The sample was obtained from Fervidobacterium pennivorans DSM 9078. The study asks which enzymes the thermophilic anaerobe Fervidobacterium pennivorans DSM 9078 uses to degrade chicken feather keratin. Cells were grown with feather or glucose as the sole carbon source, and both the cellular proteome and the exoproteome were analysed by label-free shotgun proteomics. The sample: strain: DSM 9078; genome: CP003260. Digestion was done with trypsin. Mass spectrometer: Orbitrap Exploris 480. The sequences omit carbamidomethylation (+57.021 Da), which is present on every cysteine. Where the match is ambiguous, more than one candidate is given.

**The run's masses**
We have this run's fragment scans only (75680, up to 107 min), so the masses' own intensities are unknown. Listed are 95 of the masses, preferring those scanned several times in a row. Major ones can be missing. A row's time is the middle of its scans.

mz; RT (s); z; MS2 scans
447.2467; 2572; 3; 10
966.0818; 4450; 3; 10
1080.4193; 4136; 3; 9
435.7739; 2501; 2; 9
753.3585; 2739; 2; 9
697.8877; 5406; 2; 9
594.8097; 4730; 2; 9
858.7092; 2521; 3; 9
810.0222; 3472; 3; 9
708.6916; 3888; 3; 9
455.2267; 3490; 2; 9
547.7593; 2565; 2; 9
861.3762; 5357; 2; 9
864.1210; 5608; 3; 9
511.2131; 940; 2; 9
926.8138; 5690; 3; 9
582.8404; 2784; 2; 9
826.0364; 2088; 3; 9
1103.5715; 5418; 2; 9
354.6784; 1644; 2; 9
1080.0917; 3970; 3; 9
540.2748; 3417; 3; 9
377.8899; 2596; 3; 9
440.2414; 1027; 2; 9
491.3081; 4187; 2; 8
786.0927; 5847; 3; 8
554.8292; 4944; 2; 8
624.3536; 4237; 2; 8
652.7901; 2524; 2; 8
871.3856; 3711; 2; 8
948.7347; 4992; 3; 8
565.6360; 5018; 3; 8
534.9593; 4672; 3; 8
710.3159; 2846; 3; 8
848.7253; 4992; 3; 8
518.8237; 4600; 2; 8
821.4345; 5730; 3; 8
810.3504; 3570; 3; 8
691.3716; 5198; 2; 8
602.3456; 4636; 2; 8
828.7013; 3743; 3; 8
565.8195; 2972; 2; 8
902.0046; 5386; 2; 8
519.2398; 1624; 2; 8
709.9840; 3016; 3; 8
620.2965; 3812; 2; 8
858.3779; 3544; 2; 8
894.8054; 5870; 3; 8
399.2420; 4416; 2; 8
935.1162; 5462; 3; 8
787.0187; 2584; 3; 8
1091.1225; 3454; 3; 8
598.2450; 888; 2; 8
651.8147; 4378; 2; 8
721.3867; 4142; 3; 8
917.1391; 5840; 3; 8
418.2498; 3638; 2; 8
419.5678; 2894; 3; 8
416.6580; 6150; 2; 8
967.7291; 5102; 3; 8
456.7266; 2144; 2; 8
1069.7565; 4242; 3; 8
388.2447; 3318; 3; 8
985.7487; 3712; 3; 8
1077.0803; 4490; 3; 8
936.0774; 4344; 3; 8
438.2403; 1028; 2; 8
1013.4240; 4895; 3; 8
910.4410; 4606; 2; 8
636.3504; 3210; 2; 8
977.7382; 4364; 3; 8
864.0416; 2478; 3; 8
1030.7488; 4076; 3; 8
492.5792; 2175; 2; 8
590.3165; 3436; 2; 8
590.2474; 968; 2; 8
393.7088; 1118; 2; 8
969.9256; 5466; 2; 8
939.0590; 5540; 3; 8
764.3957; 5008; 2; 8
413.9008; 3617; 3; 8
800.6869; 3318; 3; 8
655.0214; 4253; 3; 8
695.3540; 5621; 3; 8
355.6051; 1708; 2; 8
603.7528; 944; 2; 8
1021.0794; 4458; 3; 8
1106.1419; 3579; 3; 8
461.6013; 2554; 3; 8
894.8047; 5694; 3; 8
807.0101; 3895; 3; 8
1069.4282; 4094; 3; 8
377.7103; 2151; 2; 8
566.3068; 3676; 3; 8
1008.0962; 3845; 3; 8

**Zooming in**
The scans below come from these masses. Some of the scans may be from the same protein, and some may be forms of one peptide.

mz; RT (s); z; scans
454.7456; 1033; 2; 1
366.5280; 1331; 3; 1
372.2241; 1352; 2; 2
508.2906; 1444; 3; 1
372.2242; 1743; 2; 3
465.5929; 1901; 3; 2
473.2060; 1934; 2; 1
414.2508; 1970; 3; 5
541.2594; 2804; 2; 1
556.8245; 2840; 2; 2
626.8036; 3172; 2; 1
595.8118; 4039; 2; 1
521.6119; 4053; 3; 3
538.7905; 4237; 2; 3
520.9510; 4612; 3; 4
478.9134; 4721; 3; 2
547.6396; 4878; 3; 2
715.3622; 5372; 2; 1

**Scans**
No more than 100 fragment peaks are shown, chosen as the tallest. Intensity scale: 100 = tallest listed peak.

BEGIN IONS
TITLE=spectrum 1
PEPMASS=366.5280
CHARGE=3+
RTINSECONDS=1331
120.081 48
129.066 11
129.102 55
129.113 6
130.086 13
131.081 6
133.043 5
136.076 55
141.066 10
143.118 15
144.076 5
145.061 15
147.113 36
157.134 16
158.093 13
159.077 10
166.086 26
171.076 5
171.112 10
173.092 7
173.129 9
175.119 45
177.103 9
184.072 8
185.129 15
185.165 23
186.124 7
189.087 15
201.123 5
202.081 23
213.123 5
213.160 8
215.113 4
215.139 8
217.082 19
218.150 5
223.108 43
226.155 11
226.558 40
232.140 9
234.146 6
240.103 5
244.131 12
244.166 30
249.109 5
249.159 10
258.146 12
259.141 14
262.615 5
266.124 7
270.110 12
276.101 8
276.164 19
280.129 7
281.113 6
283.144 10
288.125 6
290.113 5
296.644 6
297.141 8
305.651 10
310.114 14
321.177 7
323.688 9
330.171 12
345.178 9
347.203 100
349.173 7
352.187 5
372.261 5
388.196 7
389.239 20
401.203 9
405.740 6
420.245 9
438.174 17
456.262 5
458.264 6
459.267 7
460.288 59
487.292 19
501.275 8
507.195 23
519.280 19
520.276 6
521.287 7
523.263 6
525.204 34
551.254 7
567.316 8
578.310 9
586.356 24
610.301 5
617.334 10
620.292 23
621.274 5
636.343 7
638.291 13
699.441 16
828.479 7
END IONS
Peak assignments:
175.119: y1
276.164: y2
347.203: y3
460.288: y4
310.114: b3
438.174: b4
525.204: b5
638.291: b6
158.093: y1-17
259.141: y2-17
507.195: b5-18
145.061: a2
129.113: imm R
Top candidate: DGHQSLIATR
Est. probability: 99%
Likely interfering peptide: IASELVDKPK (3+, m/z 367.22): y1 147.113, b2 185.129, y2 244.166, y3 372.261, b4 401.203, y5 586.356, y6 699.441, y7 828.479

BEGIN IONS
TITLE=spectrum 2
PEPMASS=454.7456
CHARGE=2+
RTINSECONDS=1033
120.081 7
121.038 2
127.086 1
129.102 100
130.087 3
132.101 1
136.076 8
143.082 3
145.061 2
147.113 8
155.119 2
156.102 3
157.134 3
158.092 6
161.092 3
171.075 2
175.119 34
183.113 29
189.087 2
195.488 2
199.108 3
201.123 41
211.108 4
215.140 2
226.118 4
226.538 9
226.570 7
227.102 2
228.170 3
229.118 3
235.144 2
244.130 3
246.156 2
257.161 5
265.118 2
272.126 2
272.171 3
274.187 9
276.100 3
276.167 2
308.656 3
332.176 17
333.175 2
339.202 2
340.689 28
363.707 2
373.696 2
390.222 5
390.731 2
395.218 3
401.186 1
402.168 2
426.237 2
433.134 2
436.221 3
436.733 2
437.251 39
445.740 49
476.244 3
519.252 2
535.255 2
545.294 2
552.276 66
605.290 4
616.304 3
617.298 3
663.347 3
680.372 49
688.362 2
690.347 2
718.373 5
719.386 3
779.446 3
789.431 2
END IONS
Peak assignments:
175.119: y1
274.187: y2
437.251: y3
552.276: y4
680.372: y5
340.689: y5^2
779.446: y6
390.222: y6^2
229.118: b2
158.092: y1-17
257.161: y2-17
535.255: y4-17
663.347: y5-17
332.176: y5-17^2
211.108: b2-18
339.202: b3-18
617.298: b5-18
201.123: a2
445.740: precursor-18^2
228.170: int(VK)
244.130: int(KD)
136.076: imm Y
Top candidate: EVKDYVR
Est. probability: 99%

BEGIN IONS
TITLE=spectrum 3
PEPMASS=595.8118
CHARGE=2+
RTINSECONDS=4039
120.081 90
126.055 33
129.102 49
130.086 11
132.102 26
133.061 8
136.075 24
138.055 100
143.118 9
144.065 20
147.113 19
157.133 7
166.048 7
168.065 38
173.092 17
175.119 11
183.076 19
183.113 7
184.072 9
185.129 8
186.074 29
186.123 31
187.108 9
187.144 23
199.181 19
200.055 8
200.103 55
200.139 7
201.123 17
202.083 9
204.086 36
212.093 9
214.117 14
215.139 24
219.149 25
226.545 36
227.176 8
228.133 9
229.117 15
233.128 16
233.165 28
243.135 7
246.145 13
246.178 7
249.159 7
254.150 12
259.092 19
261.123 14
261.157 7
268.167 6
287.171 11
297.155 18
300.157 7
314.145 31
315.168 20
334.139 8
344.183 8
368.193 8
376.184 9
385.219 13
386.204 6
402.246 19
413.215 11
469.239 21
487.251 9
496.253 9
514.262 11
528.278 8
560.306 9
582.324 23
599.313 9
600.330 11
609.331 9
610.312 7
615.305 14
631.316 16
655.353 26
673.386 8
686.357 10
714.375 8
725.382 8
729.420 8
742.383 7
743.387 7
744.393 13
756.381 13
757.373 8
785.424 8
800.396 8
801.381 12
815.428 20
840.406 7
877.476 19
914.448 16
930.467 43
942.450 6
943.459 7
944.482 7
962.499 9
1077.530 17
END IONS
Peak assignments:
133.061: y1
402.246: y3
631.316: y5
744.393: y6
815.428: y7
930.467: y8
1077.530: y9
261.157: b2
376.184: b3
560.306: b5
385.219: y3-17
233.165: a2
120.081: imm F
Top candidate: IFDALNDIRN
Est. probability: 90%

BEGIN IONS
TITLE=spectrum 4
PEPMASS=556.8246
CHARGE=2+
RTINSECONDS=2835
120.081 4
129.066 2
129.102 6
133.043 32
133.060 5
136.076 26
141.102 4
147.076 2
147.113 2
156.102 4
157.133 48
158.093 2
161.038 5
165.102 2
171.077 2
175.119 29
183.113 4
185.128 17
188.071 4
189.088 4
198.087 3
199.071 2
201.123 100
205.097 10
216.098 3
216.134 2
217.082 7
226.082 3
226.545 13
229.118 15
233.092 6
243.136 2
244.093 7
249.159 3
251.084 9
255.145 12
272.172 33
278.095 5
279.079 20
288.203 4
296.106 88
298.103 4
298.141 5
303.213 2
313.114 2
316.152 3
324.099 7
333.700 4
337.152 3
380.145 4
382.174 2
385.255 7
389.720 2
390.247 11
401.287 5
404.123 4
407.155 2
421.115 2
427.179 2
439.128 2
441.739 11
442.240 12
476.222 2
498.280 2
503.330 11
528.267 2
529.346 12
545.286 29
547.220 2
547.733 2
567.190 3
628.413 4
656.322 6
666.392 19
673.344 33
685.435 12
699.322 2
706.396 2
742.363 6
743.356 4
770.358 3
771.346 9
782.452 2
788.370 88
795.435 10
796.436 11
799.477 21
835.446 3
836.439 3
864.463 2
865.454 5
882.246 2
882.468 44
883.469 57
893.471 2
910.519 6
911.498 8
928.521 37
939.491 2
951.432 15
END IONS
Peak assignments:
175.119: y1
288.203: y2
401.287: y3
529.346: y4
628.413: y5
685.435: y6
799.477: y7
928.521: y8
185.128: b2
158.093: y1-17
782.452: y7-17
910.519: y8-18
911.498: y8-17
157.133: a2
Top candidate: AIENGVQIIR
Est. probability: 99%

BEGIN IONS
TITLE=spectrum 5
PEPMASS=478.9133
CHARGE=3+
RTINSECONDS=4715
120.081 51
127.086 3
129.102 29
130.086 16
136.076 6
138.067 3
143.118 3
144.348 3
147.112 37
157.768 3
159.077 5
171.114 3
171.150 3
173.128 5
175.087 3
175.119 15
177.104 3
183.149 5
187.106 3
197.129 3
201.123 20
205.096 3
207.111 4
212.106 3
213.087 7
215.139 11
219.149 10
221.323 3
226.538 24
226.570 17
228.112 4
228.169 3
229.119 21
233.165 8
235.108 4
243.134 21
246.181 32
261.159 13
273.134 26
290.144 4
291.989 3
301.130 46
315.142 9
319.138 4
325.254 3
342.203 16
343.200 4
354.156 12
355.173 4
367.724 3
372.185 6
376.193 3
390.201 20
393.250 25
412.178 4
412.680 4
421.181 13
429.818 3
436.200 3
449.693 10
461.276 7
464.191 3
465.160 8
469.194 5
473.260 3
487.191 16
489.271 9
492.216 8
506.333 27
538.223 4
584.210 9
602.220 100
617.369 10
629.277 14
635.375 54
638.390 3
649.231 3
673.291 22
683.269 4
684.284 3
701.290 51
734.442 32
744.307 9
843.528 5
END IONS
Peak assignments:
147.112: y1
246.181: y2
393.250: y3
197.129: y3^2
506.333: y4
635.375: y5
734.442: y6
367.724: y6^2
301.130: b2
487.191: b4
602.220: b5
701.290: b6
129.102: y1-18
130.086: y1-17
228.169: y2-18
617.369: y5-18
354.156: b3-18
584.210: b5-18
273.134: a2
673.291: a6
201.123: int(VE-28)
207.111: int(YA-28)
215.139: int(EL-28)
229.119: int(VE)
233.165: int(LF-28)
235.108: int(YA)
243.134: int(EL)
261.159: int(LF)
342.203: int(VEL)
390.201: int(ELF)
465.160: int(YADD)
489.271: int(VELF)
120.081: imm F
136.076: imm Y
Top candidate: HYADDVVELFVK
Est. probability: 99%

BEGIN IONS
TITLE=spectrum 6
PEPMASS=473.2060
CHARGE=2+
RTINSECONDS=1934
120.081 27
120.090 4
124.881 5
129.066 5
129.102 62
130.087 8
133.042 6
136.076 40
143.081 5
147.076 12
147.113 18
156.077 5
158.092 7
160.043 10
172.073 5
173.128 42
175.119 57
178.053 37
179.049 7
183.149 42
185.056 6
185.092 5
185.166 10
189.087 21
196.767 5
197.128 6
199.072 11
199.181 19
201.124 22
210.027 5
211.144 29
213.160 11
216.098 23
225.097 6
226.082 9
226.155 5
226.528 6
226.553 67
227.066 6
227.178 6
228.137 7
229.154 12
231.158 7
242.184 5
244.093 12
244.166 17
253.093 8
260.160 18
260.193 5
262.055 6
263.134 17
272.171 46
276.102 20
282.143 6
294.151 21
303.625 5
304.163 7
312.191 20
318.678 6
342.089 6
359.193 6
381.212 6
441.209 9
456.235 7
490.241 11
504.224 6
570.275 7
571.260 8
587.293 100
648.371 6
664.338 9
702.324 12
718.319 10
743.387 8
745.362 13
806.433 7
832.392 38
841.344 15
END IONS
Peak assignments:
175.119: y1
304.163: y2
490.241: y3
587.293: y4
294.151: y4^2
702.324: y5
244.093: b2
158.092: y1-17
226.082: b2-18
227.066: b2-17
216.098: a2
Top candidate: NEDPWER
Est. probability: 99%

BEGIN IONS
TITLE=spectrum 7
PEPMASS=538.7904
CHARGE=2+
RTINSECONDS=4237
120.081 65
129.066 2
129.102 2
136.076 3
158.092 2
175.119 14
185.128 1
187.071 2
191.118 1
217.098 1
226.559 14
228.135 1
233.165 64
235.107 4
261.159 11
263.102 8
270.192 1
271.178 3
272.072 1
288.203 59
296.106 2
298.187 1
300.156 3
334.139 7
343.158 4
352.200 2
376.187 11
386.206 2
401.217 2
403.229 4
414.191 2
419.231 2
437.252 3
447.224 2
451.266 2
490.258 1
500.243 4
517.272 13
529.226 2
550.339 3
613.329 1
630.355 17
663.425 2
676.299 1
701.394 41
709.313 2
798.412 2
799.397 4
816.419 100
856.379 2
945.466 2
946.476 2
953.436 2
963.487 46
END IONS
Relative to scan 3, this peptide measures about 114.04 Da lighter. Shared peaks include scan 3's b2 and b3. Moved by the same mass: scan 3's y3 to 288.203 (y2 here), y5 to 517.272 (y4 here), y6 to 630.355 (y5 here), y7 to 701.394 (y6 here), y8 to 816.419 (y7 here).
Peak assignments:
175.119: y1
288.203: y2
403.229: y3
517.272: y4
630.355: y5
701.394: y6
816.419: y7
963.487: y8
261.159: b2
376.187: b3
447.224: b4
158.092: y1-17
270.192: y2-18
271.178: y2-17
386.206: y3-17
500.243: y4-17
613.329: y5-17
798.412: y7-18
799.397: y7-17
233.165: a2
419.231: a4
185.128: int(AL)
187.071: int(DA)
228.135: int(LN)
235.107: int(FD-28)
263.102: int(FD)
300.156: int(DAL)
334.139: int(FDA)
343.158: int(LND)
120.081: imm F
Top candidate: IFDALNDIR
Est. probability: 99%

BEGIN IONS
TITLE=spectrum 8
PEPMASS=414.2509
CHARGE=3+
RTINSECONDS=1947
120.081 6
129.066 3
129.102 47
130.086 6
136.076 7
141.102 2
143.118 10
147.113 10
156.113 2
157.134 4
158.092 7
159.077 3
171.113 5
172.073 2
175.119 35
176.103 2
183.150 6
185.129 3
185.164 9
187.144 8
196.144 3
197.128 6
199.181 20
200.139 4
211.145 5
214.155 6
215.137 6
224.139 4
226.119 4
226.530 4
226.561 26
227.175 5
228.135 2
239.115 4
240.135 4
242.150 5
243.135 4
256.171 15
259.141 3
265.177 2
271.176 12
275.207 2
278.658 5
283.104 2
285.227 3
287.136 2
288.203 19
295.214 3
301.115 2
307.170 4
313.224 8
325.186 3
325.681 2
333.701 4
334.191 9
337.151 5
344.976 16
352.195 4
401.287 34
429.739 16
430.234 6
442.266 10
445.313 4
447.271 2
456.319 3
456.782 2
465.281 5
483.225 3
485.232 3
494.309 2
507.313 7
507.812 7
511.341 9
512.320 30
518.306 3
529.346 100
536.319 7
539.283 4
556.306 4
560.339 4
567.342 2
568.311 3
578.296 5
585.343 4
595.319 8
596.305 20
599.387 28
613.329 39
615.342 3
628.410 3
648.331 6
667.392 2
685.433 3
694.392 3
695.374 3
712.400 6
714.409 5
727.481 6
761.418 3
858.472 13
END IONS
Relative to scan 4, the neutral mass is about 128.10 Da heavier. Recurring here: scan 4's y1, y2, y3, y4, y5 and y6. Moved by the same mass: that scan's b2 to 313.224 (b3 here).
Peak assignments:
175.119: y1
288.203: y2
401.287: y3
529.346: y4
265.177: y4^2
628.410: y5
685.433: y6
200.139: b2
313.224: b3
442.266: b4
556.306: b5
278.658: b5^2
613.329: b6
307.170: b6^2
712.400: b7
158.092: y1-17
271.176: y2-17
512.320: y4-17
295.214: b3-18
539.283: b5-17
595.319: b6-18
596.305: b6-17
694.392: b7-18
695.374: b7-17
285.227: a3
157.134: int(AI-28)
172.073: int(NG)
185.129: int(AI)
199.181: int(II-28)
214.155: int(QI-28)
215.137: int(IE-28)
227.175: int(II)
228.135: int(VQ)
242.150: int(QI)
243.135: int(IE)
283.104: int(ENG-18)
301.115: int(ENG)
Top candidate: KAIENGVQIIR
Est. probability: 99%
Likely interfering peptide: HTLLAM[Oxidation]DGIKK (3+, m/z 414.90): y1 147.113, b2 239.115, y2 275.207, y4 445.313, b4 465.281, b5 536.319, y5 560.339

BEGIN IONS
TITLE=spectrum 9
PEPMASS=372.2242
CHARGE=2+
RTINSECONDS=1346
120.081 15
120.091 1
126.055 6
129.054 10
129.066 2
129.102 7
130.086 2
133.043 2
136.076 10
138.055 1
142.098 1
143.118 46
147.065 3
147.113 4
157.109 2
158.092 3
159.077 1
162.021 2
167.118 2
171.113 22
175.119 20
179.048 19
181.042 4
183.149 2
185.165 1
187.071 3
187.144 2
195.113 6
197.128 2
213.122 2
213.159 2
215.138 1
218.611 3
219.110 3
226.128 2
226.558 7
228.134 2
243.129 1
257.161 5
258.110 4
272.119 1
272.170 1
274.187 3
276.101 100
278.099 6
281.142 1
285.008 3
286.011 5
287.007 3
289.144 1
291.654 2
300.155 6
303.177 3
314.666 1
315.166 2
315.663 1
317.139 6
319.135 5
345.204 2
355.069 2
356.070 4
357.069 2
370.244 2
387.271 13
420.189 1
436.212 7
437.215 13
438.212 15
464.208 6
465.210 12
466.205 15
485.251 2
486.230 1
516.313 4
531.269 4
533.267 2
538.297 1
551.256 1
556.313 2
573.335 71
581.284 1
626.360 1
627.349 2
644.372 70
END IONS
Peak assignments:
175.119: y1
274.187: y2
387.271: y3
516.313: y4
573.335: y5
644.372: y6
171.113: b2
228.134: b3
157.109: y1-18
158.092: y1-17
257.161: y2-17
370.244: y3-17
556.313: y5-17
626.360: y6-18
627.349: y6-17
143.118: a2
129.066: int(AG)
159.077: int(GE-28)
185.165: int(LV-28)
187.071: int(GE)
213.159: int(LV)
258.110: int(AGE)
300.155: int(GEL)
Top candidate: VAGELVR
Est. probability: 99%

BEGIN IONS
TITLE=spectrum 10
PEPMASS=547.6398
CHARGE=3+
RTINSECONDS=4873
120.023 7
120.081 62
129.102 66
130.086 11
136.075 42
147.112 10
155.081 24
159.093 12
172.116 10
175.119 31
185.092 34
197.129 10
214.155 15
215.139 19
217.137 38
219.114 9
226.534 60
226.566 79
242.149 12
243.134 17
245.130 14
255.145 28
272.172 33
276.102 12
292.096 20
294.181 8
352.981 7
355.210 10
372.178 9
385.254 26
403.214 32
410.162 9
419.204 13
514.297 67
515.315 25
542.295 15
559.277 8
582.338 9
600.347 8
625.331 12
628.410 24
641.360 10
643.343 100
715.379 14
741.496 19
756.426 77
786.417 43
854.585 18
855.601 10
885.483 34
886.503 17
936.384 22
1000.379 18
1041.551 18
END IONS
Peak assignments:
175.119: y1
272.172: y2
385.254: y3
514.297: y4
643.343: y5
756.426: y6
1041.551: y9
245.130: b2
600.347: b5
715.379: b6
786.417: b7
885.483: b8
255.145: y2-17
625.331: y5-18
582.338: b5-18
217.137: a2
215.139: int(LE-28)
243.134: int(LE)
372.178: int(LEE)
Top candidate: MLNKLDAVLEEIPR
Est. probability: 99%

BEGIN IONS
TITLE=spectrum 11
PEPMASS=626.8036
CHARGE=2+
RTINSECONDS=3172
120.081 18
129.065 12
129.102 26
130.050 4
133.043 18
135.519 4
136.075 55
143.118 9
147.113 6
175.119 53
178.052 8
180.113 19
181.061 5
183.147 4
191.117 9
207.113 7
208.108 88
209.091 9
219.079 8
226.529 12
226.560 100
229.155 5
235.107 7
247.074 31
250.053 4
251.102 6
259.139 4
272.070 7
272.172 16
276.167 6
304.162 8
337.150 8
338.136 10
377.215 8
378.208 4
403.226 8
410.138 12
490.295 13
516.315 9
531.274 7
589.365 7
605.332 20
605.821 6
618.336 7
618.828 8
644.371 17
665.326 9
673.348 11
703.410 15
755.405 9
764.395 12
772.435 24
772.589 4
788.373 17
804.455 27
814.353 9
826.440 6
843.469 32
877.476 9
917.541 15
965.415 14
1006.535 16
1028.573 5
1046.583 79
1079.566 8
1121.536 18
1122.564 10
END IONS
Peak assignments:
175.119: y1
304.162: y2
403.226: y3
516.315: y4
644.371: y5
772.435: y6
843.469: y7
1006.535: y8
247.074: b2
410.138: b3
755.405: y6-17
378.208: y6-17^2
826.440: y7-17
219.079: a2
136.075: imm Y
Top candidate: MDYAQQLVER
Est. probability: 99%

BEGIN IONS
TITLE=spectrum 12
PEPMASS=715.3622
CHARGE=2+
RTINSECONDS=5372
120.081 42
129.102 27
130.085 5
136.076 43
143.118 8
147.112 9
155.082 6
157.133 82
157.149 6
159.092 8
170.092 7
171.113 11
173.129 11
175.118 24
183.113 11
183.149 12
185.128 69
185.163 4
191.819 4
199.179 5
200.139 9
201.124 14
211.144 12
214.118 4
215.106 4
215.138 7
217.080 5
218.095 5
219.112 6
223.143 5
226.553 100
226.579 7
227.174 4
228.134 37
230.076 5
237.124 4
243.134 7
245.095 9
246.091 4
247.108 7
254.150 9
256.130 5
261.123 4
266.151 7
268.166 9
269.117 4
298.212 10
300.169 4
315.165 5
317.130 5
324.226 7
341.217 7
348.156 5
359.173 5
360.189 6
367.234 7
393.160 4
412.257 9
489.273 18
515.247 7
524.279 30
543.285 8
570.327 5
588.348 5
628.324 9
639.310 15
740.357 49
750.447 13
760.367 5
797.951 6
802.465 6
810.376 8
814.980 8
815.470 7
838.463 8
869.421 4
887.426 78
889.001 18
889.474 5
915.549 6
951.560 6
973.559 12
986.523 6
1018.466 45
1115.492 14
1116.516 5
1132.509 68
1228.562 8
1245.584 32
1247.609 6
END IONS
Peak assignments:
175.118: y1
524.279: y4
639.310: y5
740.357: y6
887.426: y7
1018.466: y8
1132.509: y9
1245.584: y10
185.128: b2
298.212: b3
412.257: b4
869.421: y7-18
1115.492: y9-17
1228.562: y10-17
157.133: a2
199.179: int(IL-28)
200.139: int(LN-28)
217.080: int(TD)
218.095: int(NM-28)
227.174: int(IL)
228.134: int(LN)
246.091: int(NM)
341.217: int(ILN)
359.173: int(LNM)
393.160: int(NMF)
120.081: imm F
Top candidate: AILNMFTDTTFR
Est. probability: 99%

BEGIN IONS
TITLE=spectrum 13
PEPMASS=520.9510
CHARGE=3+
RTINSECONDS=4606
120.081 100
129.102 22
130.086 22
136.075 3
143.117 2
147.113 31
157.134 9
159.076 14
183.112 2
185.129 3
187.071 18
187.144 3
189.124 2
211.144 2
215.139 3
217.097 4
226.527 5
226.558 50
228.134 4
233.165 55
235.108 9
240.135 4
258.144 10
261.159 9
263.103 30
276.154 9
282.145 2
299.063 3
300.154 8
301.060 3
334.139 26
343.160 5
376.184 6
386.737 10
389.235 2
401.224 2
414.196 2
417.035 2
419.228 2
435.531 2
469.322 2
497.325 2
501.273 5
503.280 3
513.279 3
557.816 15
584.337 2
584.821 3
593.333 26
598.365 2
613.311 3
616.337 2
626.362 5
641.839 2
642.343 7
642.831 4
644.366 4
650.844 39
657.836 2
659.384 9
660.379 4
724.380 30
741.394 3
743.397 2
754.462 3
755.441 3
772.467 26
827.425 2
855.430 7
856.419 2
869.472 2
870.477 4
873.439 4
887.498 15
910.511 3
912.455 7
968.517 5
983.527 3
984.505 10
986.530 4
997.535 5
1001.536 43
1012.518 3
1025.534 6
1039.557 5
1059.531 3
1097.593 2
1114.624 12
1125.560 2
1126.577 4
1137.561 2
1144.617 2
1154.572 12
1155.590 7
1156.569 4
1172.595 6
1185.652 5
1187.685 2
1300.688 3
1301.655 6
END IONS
Against scan 3, this peptide measures about 370.22 Da heavier. Shared peaks include scan 3's b2 and b3. Shifted by that mass: that scan's y1 to 503.280 (y4 here), y3 to 772.467 (y6 here), y5 to 1001.536 (y8 here), y6 to 1114.624 (y9 here), y7 to 1185.652 (y10 here).
Peak assignments:
147.113: y1
276.154: y2
389.235: y3
503.280: y4
659.384: y5
772.467: y6
386.737: y6^2
887.498: y7
1001.536: y8
501.273: y8^2
1114.624: y9
557.816: y9^2
1185.652: y10
593.333: y10^2
1300.688: y11
650.844: y11^2
724.380: y12^2
261.159: b2
376.184: b3
1172.595: b10
129.102: y1-18
130.086: y1-17
258.144: y2-18
754.462: y6-18
755.441: y6-17
869.472: y7-18
870.477: y7-17
983.527: y8-18
984.505: y8-17
1097.593: y9-17
584.821: y10-17^2
641.839: y11-18^2
1155.590: b10-17
233.165: a2
1144.617: a10
157.134: int(AL-28)
159.076: int(DA-28)
185.129: int(AL)
187.071: int(DA)
228.134: int(LN)
235.108: int(FD-28)
263.103: int(FD)
300.154: int(DAL)
334.139: int(FDA)
343.160: int(LND)
414.196: int(DALN)
513.279: int(RNLE)
120.081: imm F
Top candidate: IFDALNDIRNLEK
Est. probability: 99%

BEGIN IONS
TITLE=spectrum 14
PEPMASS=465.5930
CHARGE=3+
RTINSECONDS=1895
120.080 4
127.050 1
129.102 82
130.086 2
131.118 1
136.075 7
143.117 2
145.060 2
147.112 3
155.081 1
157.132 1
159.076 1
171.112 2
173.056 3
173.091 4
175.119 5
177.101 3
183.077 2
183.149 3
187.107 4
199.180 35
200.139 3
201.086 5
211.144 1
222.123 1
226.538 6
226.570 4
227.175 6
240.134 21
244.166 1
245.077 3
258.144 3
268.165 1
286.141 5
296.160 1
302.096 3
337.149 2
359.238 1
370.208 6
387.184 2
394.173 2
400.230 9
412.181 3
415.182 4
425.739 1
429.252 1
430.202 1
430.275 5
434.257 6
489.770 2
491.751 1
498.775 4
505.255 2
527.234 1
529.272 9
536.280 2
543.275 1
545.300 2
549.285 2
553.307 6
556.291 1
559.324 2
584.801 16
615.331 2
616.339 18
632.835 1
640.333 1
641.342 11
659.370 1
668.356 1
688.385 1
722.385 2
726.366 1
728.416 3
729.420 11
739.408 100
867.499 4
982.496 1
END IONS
Peak assignments:
187.107: y2
400.230: y4
529.272: y5
739.408: y7
370.208: y7^2
867.499: y8
434.257: y8^2
498.775: y9^2
556.291: y10^2
584.801: y11^2
641.342: y12^2
227.175: b2
722.385: y7-17
425.739: y8-17^2
632.835: y12-17^2
199.180: a2
143.117: int(LG-28)
145.060: int(GD-28)
171.112: int(LG)
173.056: int(GD)
183.149: int(PI-28)
211.144: int(PI)
240.134: int(EK-18)
245.077: int(DE)
258.144: int(EK)
286.141: int(LGD)
302.096: int(GDE)
415.182: int(LGDE)
553.307: int(PIEGR)
Top candidate: ILGDEKPIEGRPA
Est. probability: 99%

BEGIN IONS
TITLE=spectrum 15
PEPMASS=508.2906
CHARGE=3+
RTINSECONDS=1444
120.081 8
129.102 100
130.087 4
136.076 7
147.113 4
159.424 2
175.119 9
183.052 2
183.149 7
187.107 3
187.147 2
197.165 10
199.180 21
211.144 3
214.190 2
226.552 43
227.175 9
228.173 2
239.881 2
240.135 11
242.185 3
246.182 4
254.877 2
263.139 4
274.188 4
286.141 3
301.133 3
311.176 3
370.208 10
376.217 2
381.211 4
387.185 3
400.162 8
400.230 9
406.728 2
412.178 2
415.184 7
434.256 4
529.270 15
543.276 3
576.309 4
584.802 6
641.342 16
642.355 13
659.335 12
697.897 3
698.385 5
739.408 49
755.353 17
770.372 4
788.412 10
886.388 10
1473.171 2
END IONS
Relative to scan 14, the neutral mass is about 128.09 Da heavier. Recurring here: that scan's y2, y4, y5, y7, y7^2, y8^2, y11^2 and y12^2.
Peak assignments:
187.107: y2
400.230: y4
529.270: y5
642.355: y6
739.408: y7
370.208: y7^2
434.256: y8^2
584.802: y11^2
641.342: y12^2
242.185: b2
214.190: a2
286.141: int(LGD)
415.184: int(LGDE)
Top candidate: KILGDEKPIEGRPA
Est. probability: 99%

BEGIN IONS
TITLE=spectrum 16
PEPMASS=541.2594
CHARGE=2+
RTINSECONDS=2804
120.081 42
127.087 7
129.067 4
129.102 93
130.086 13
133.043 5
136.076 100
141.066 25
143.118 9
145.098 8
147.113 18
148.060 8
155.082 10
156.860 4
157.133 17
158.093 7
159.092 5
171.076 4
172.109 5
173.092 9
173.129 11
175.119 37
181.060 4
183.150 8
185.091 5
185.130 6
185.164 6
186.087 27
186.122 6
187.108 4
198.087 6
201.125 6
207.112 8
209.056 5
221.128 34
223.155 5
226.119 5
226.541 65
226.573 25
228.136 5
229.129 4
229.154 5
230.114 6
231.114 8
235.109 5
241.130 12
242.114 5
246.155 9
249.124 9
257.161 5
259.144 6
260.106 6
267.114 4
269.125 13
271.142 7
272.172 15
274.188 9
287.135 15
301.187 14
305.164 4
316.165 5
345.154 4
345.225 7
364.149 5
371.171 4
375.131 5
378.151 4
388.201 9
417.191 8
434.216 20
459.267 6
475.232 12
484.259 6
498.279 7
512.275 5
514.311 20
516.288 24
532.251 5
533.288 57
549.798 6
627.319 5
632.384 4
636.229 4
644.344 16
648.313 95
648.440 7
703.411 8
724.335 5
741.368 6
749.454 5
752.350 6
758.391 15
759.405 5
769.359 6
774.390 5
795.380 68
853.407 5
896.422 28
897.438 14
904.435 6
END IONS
Peak assignments:
175.119: y1
274.188: y2
434.216: y3
533.288: y4
648.313: y5
795.380: y6
896.422: y7
186.087: b3
287.135: b4
257.161: y2-17
417.191: y3-17
475.232: y8-18^2
269.125: b4-18
158.093: a3
532.251: precursor-18^2
230.114: int(GAT)
364.149: int(TFD)
375.131: int(DVC)
120.081: imm F
133.043: imm C(cam)
Top candidate: GGATFDVCVR
Est. probability: 99%

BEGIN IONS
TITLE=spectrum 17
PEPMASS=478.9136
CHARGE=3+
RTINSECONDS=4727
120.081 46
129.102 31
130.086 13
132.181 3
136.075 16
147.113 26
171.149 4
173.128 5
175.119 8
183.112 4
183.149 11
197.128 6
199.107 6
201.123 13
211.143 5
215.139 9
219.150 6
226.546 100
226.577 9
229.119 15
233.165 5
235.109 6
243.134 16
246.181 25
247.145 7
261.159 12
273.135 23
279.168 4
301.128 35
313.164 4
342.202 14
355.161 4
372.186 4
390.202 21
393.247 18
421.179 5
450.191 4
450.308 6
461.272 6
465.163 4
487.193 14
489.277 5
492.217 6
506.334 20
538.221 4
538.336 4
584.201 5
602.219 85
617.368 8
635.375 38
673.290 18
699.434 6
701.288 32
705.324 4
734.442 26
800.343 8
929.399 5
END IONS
Same precursor as scan 5 and at about the same time. The peaks in common include that scan's b6, y1, y2, y3, y3^2, y4, y5 and y6.
Peak assignments:
147.113: y1
246.181: y2
393.247: y3
197.128: y3^2
506.334: y4
635.375: y5
734.442: y6
301.128: b2
487.193: b4
602.219: b5
701.288: b6
929.399: b8
129.102: y1-18
130.086: y1-17
617.368: y5-18
273.135: a2
673.290: a6
201.123: int(VE-28)
215.139: int(EL-28)
219.150: int(FV-28)
229.119: int(VE)
233.165: int(LF-28)
235.109: int(YA)
243.134: int(EL)
247.145: int(FV)
261.159: int(LF)
342.202: int(VEL)
390.202: int(ELF)
465.163: int(YADD)
120.081: imm F
136.075: imm Y
Top candidate: HYADDVVELFVK
Est. probability: 99%

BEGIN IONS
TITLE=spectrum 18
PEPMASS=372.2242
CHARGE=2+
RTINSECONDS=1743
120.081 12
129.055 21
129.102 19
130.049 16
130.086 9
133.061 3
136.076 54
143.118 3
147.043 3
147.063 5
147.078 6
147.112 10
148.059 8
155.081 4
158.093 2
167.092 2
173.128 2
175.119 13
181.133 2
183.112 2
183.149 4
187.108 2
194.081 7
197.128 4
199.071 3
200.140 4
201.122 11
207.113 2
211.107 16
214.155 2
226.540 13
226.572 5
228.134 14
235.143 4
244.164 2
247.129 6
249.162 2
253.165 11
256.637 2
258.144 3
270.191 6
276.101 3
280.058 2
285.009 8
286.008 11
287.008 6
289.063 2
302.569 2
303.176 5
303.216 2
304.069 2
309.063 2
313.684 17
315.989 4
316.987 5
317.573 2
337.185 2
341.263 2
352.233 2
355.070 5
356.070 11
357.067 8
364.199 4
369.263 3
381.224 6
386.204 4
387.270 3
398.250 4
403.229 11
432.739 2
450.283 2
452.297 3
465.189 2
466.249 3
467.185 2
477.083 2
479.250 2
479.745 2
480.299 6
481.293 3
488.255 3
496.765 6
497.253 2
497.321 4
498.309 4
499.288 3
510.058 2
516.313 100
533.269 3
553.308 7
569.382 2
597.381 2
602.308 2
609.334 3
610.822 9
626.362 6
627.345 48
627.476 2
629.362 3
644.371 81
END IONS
Same precursor as scan 9, but 7 min later. Recurring here: scan 9's b3, y1, y3, y4 and y6.
Peak assignments:
175.119: y1
387.270: y3
516.313: y4
644.371: y6
228.134: b3
158.093: y1-17
369.263: y3-18
499.288: y4-17
626.362: y6-18
627.345: y6-17
313.684: y6-18^2
143.118: a2
200.140: a3
Top candidate: VAGELVR
Est. probability: 55%

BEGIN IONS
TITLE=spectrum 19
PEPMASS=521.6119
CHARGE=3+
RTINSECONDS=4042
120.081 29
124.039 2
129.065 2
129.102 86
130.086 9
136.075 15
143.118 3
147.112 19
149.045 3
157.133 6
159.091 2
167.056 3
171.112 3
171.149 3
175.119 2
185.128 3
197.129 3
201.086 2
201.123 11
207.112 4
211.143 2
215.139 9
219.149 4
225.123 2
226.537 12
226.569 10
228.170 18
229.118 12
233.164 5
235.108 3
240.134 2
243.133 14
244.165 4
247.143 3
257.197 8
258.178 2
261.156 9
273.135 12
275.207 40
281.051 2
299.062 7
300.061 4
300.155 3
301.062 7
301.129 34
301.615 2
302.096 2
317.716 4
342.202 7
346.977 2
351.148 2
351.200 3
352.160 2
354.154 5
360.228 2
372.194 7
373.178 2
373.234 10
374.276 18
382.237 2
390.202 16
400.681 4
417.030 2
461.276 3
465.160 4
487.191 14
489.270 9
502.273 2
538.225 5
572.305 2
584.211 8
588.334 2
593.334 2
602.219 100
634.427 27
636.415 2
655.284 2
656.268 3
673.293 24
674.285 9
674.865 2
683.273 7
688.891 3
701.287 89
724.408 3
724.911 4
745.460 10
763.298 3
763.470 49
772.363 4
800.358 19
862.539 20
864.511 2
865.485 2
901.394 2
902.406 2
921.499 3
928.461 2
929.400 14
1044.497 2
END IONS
Compared with scan 17, this peptide measures about 128.09 Da heavier. Shared peaks include scan 17's b2, b4, b5, b6, b8 and y1. Shifted by that mass: that scan's y2 to 374.276 (y3 here), y4 to 634.427 (y5 here), y5 to 763.470 (y6 here), y6 to 862.539 (y7 here).
Peak assignments:
147.112: y1
275.207: y2
374.276: y3
634.427: y5
317.716: y5^2
763.470: y6
382.237: y6^2
862.539: y7
301.129: b2
487.191: b4
602.219: b5
301.615: b5^2
701.287: b6
351.148: b6^2
800.358: b7
400.681: b7^2
929.400: b8
129.102: y1-18
130.086: y1-17
257.197: y2-18
258.178: y2-17
745.460: y6-18
373.234: y6-18^2
354.154: b3-18
584.211: b5-18
683.273: b6-18
273.135: a2
673.293: a6
772.363: a7
201.123: int(VE-28)
207.112: int(YA-28)
215.139: int(EL-28)
219.149: int(FV-28)
225.123: int(EL-18)
228.170: int(VK)
229.118: int(VE)
235.108: int(YA)
243.133: int(EL)
247.143: int(FV)
302.096: int(ADD)
342.202: int(VEL)
360.228: int(LFV)
390.202: int(ELF)
465.160: int(YADD)
489.270: int(VELF)
120.081: imm F
136.075: imm Y
Top candidate: HYADDVVELFVKK
Est. probability: 99%

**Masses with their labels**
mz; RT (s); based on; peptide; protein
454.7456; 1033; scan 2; EVKDYVR; Pyruvate/oxaloacetate carboxyltransferase (H9UEY2)
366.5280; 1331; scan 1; DGHQSLIATR; Pyruvate/oxaloacetate carboxyltransferase (H9UEY2)
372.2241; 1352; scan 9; VAGELVR; Pyruvate/oxaloacetate carboxyltransferase (H9UEY2)
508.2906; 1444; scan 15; KILGDEKPIEGRPA; Pyruvate/oxaloacetate carboxyltransferase (H9UEY2)
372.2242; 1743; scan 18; VAGELVR (uncertain); Pyruvate/oxaloacetate carboxyltransferase (H9UEY2), if the peptide is right
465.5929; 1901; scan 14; ILGDEKPIEGRPA; Pyruvate/oxaloacetate carboxyltransferase (H9UEY2)
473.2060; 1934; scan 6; NEDPWER; Pyruvate/oxaloacetate carboxyltransferase (H9UEY2)
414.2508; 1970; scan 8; KAIENGVQIIR; Pyruvate/oxaloacetate carboxyltransferase (H9UEY2)
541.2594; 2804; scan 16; GGATFDVCVR; Pyruvate/oxaloacetate carboxyltransferase (H9UEY2)
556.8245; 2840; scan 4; AIENGVQIIR; Pyruvate/oxaloacetate carboxyltransferase (H9UEY2)
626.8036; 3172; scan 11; MDYAQQLVER; Pyruvate/oxaloacetate carboxyltransferase (H9UEY2)
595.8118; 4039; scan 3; IFDALNDIRN; Pyruvate/oxaloacetate carboxyltransferase (H9UEY2)
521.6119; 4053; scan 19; HYADDVVELFVKK; Pyruvate/oxaloacetate carboxyltransferase (H9UEY2)
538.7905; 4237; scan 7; IFDALNDIR; Pyruvate/oxaloacetate carboxyltransferase (H9UEY2)
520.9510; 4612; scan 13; IFDALNDIRNLEK; Pyruvate/oxaloacetate carboxyltransferase (H9UEY2)
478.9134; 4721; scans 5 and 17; HYADDVVELFVK; Pyruvate/oxaloacetate carboxyltransferase (H9UEY2)
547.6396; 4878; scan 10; MLNKLDAVLEEIPR; Pyruvate/oxaloacetate carboxyltransferase (H9UEY2)
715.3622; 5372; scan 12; AILNMFTDTTFR; Pyruvate/oxaloacetate carboxyltransferase (H9UEY2)

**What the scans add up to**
- Scans 1, 2, 3, 4, 5, 6, 7, 8, 9, 10, 11, 12, 13, 14, 15, 16, 17 and 19: 17 peptides of Pyruvate/oxaloacetate carboxyltransferase (Ferpe_2028, H9UEY2). These scans cover residues 2-23, 48-57, 60-66, 93-128, 158-167, 185-191, 314-327, 365-371 and 388-401 of its 463 residues. Scan 18 may belong here too.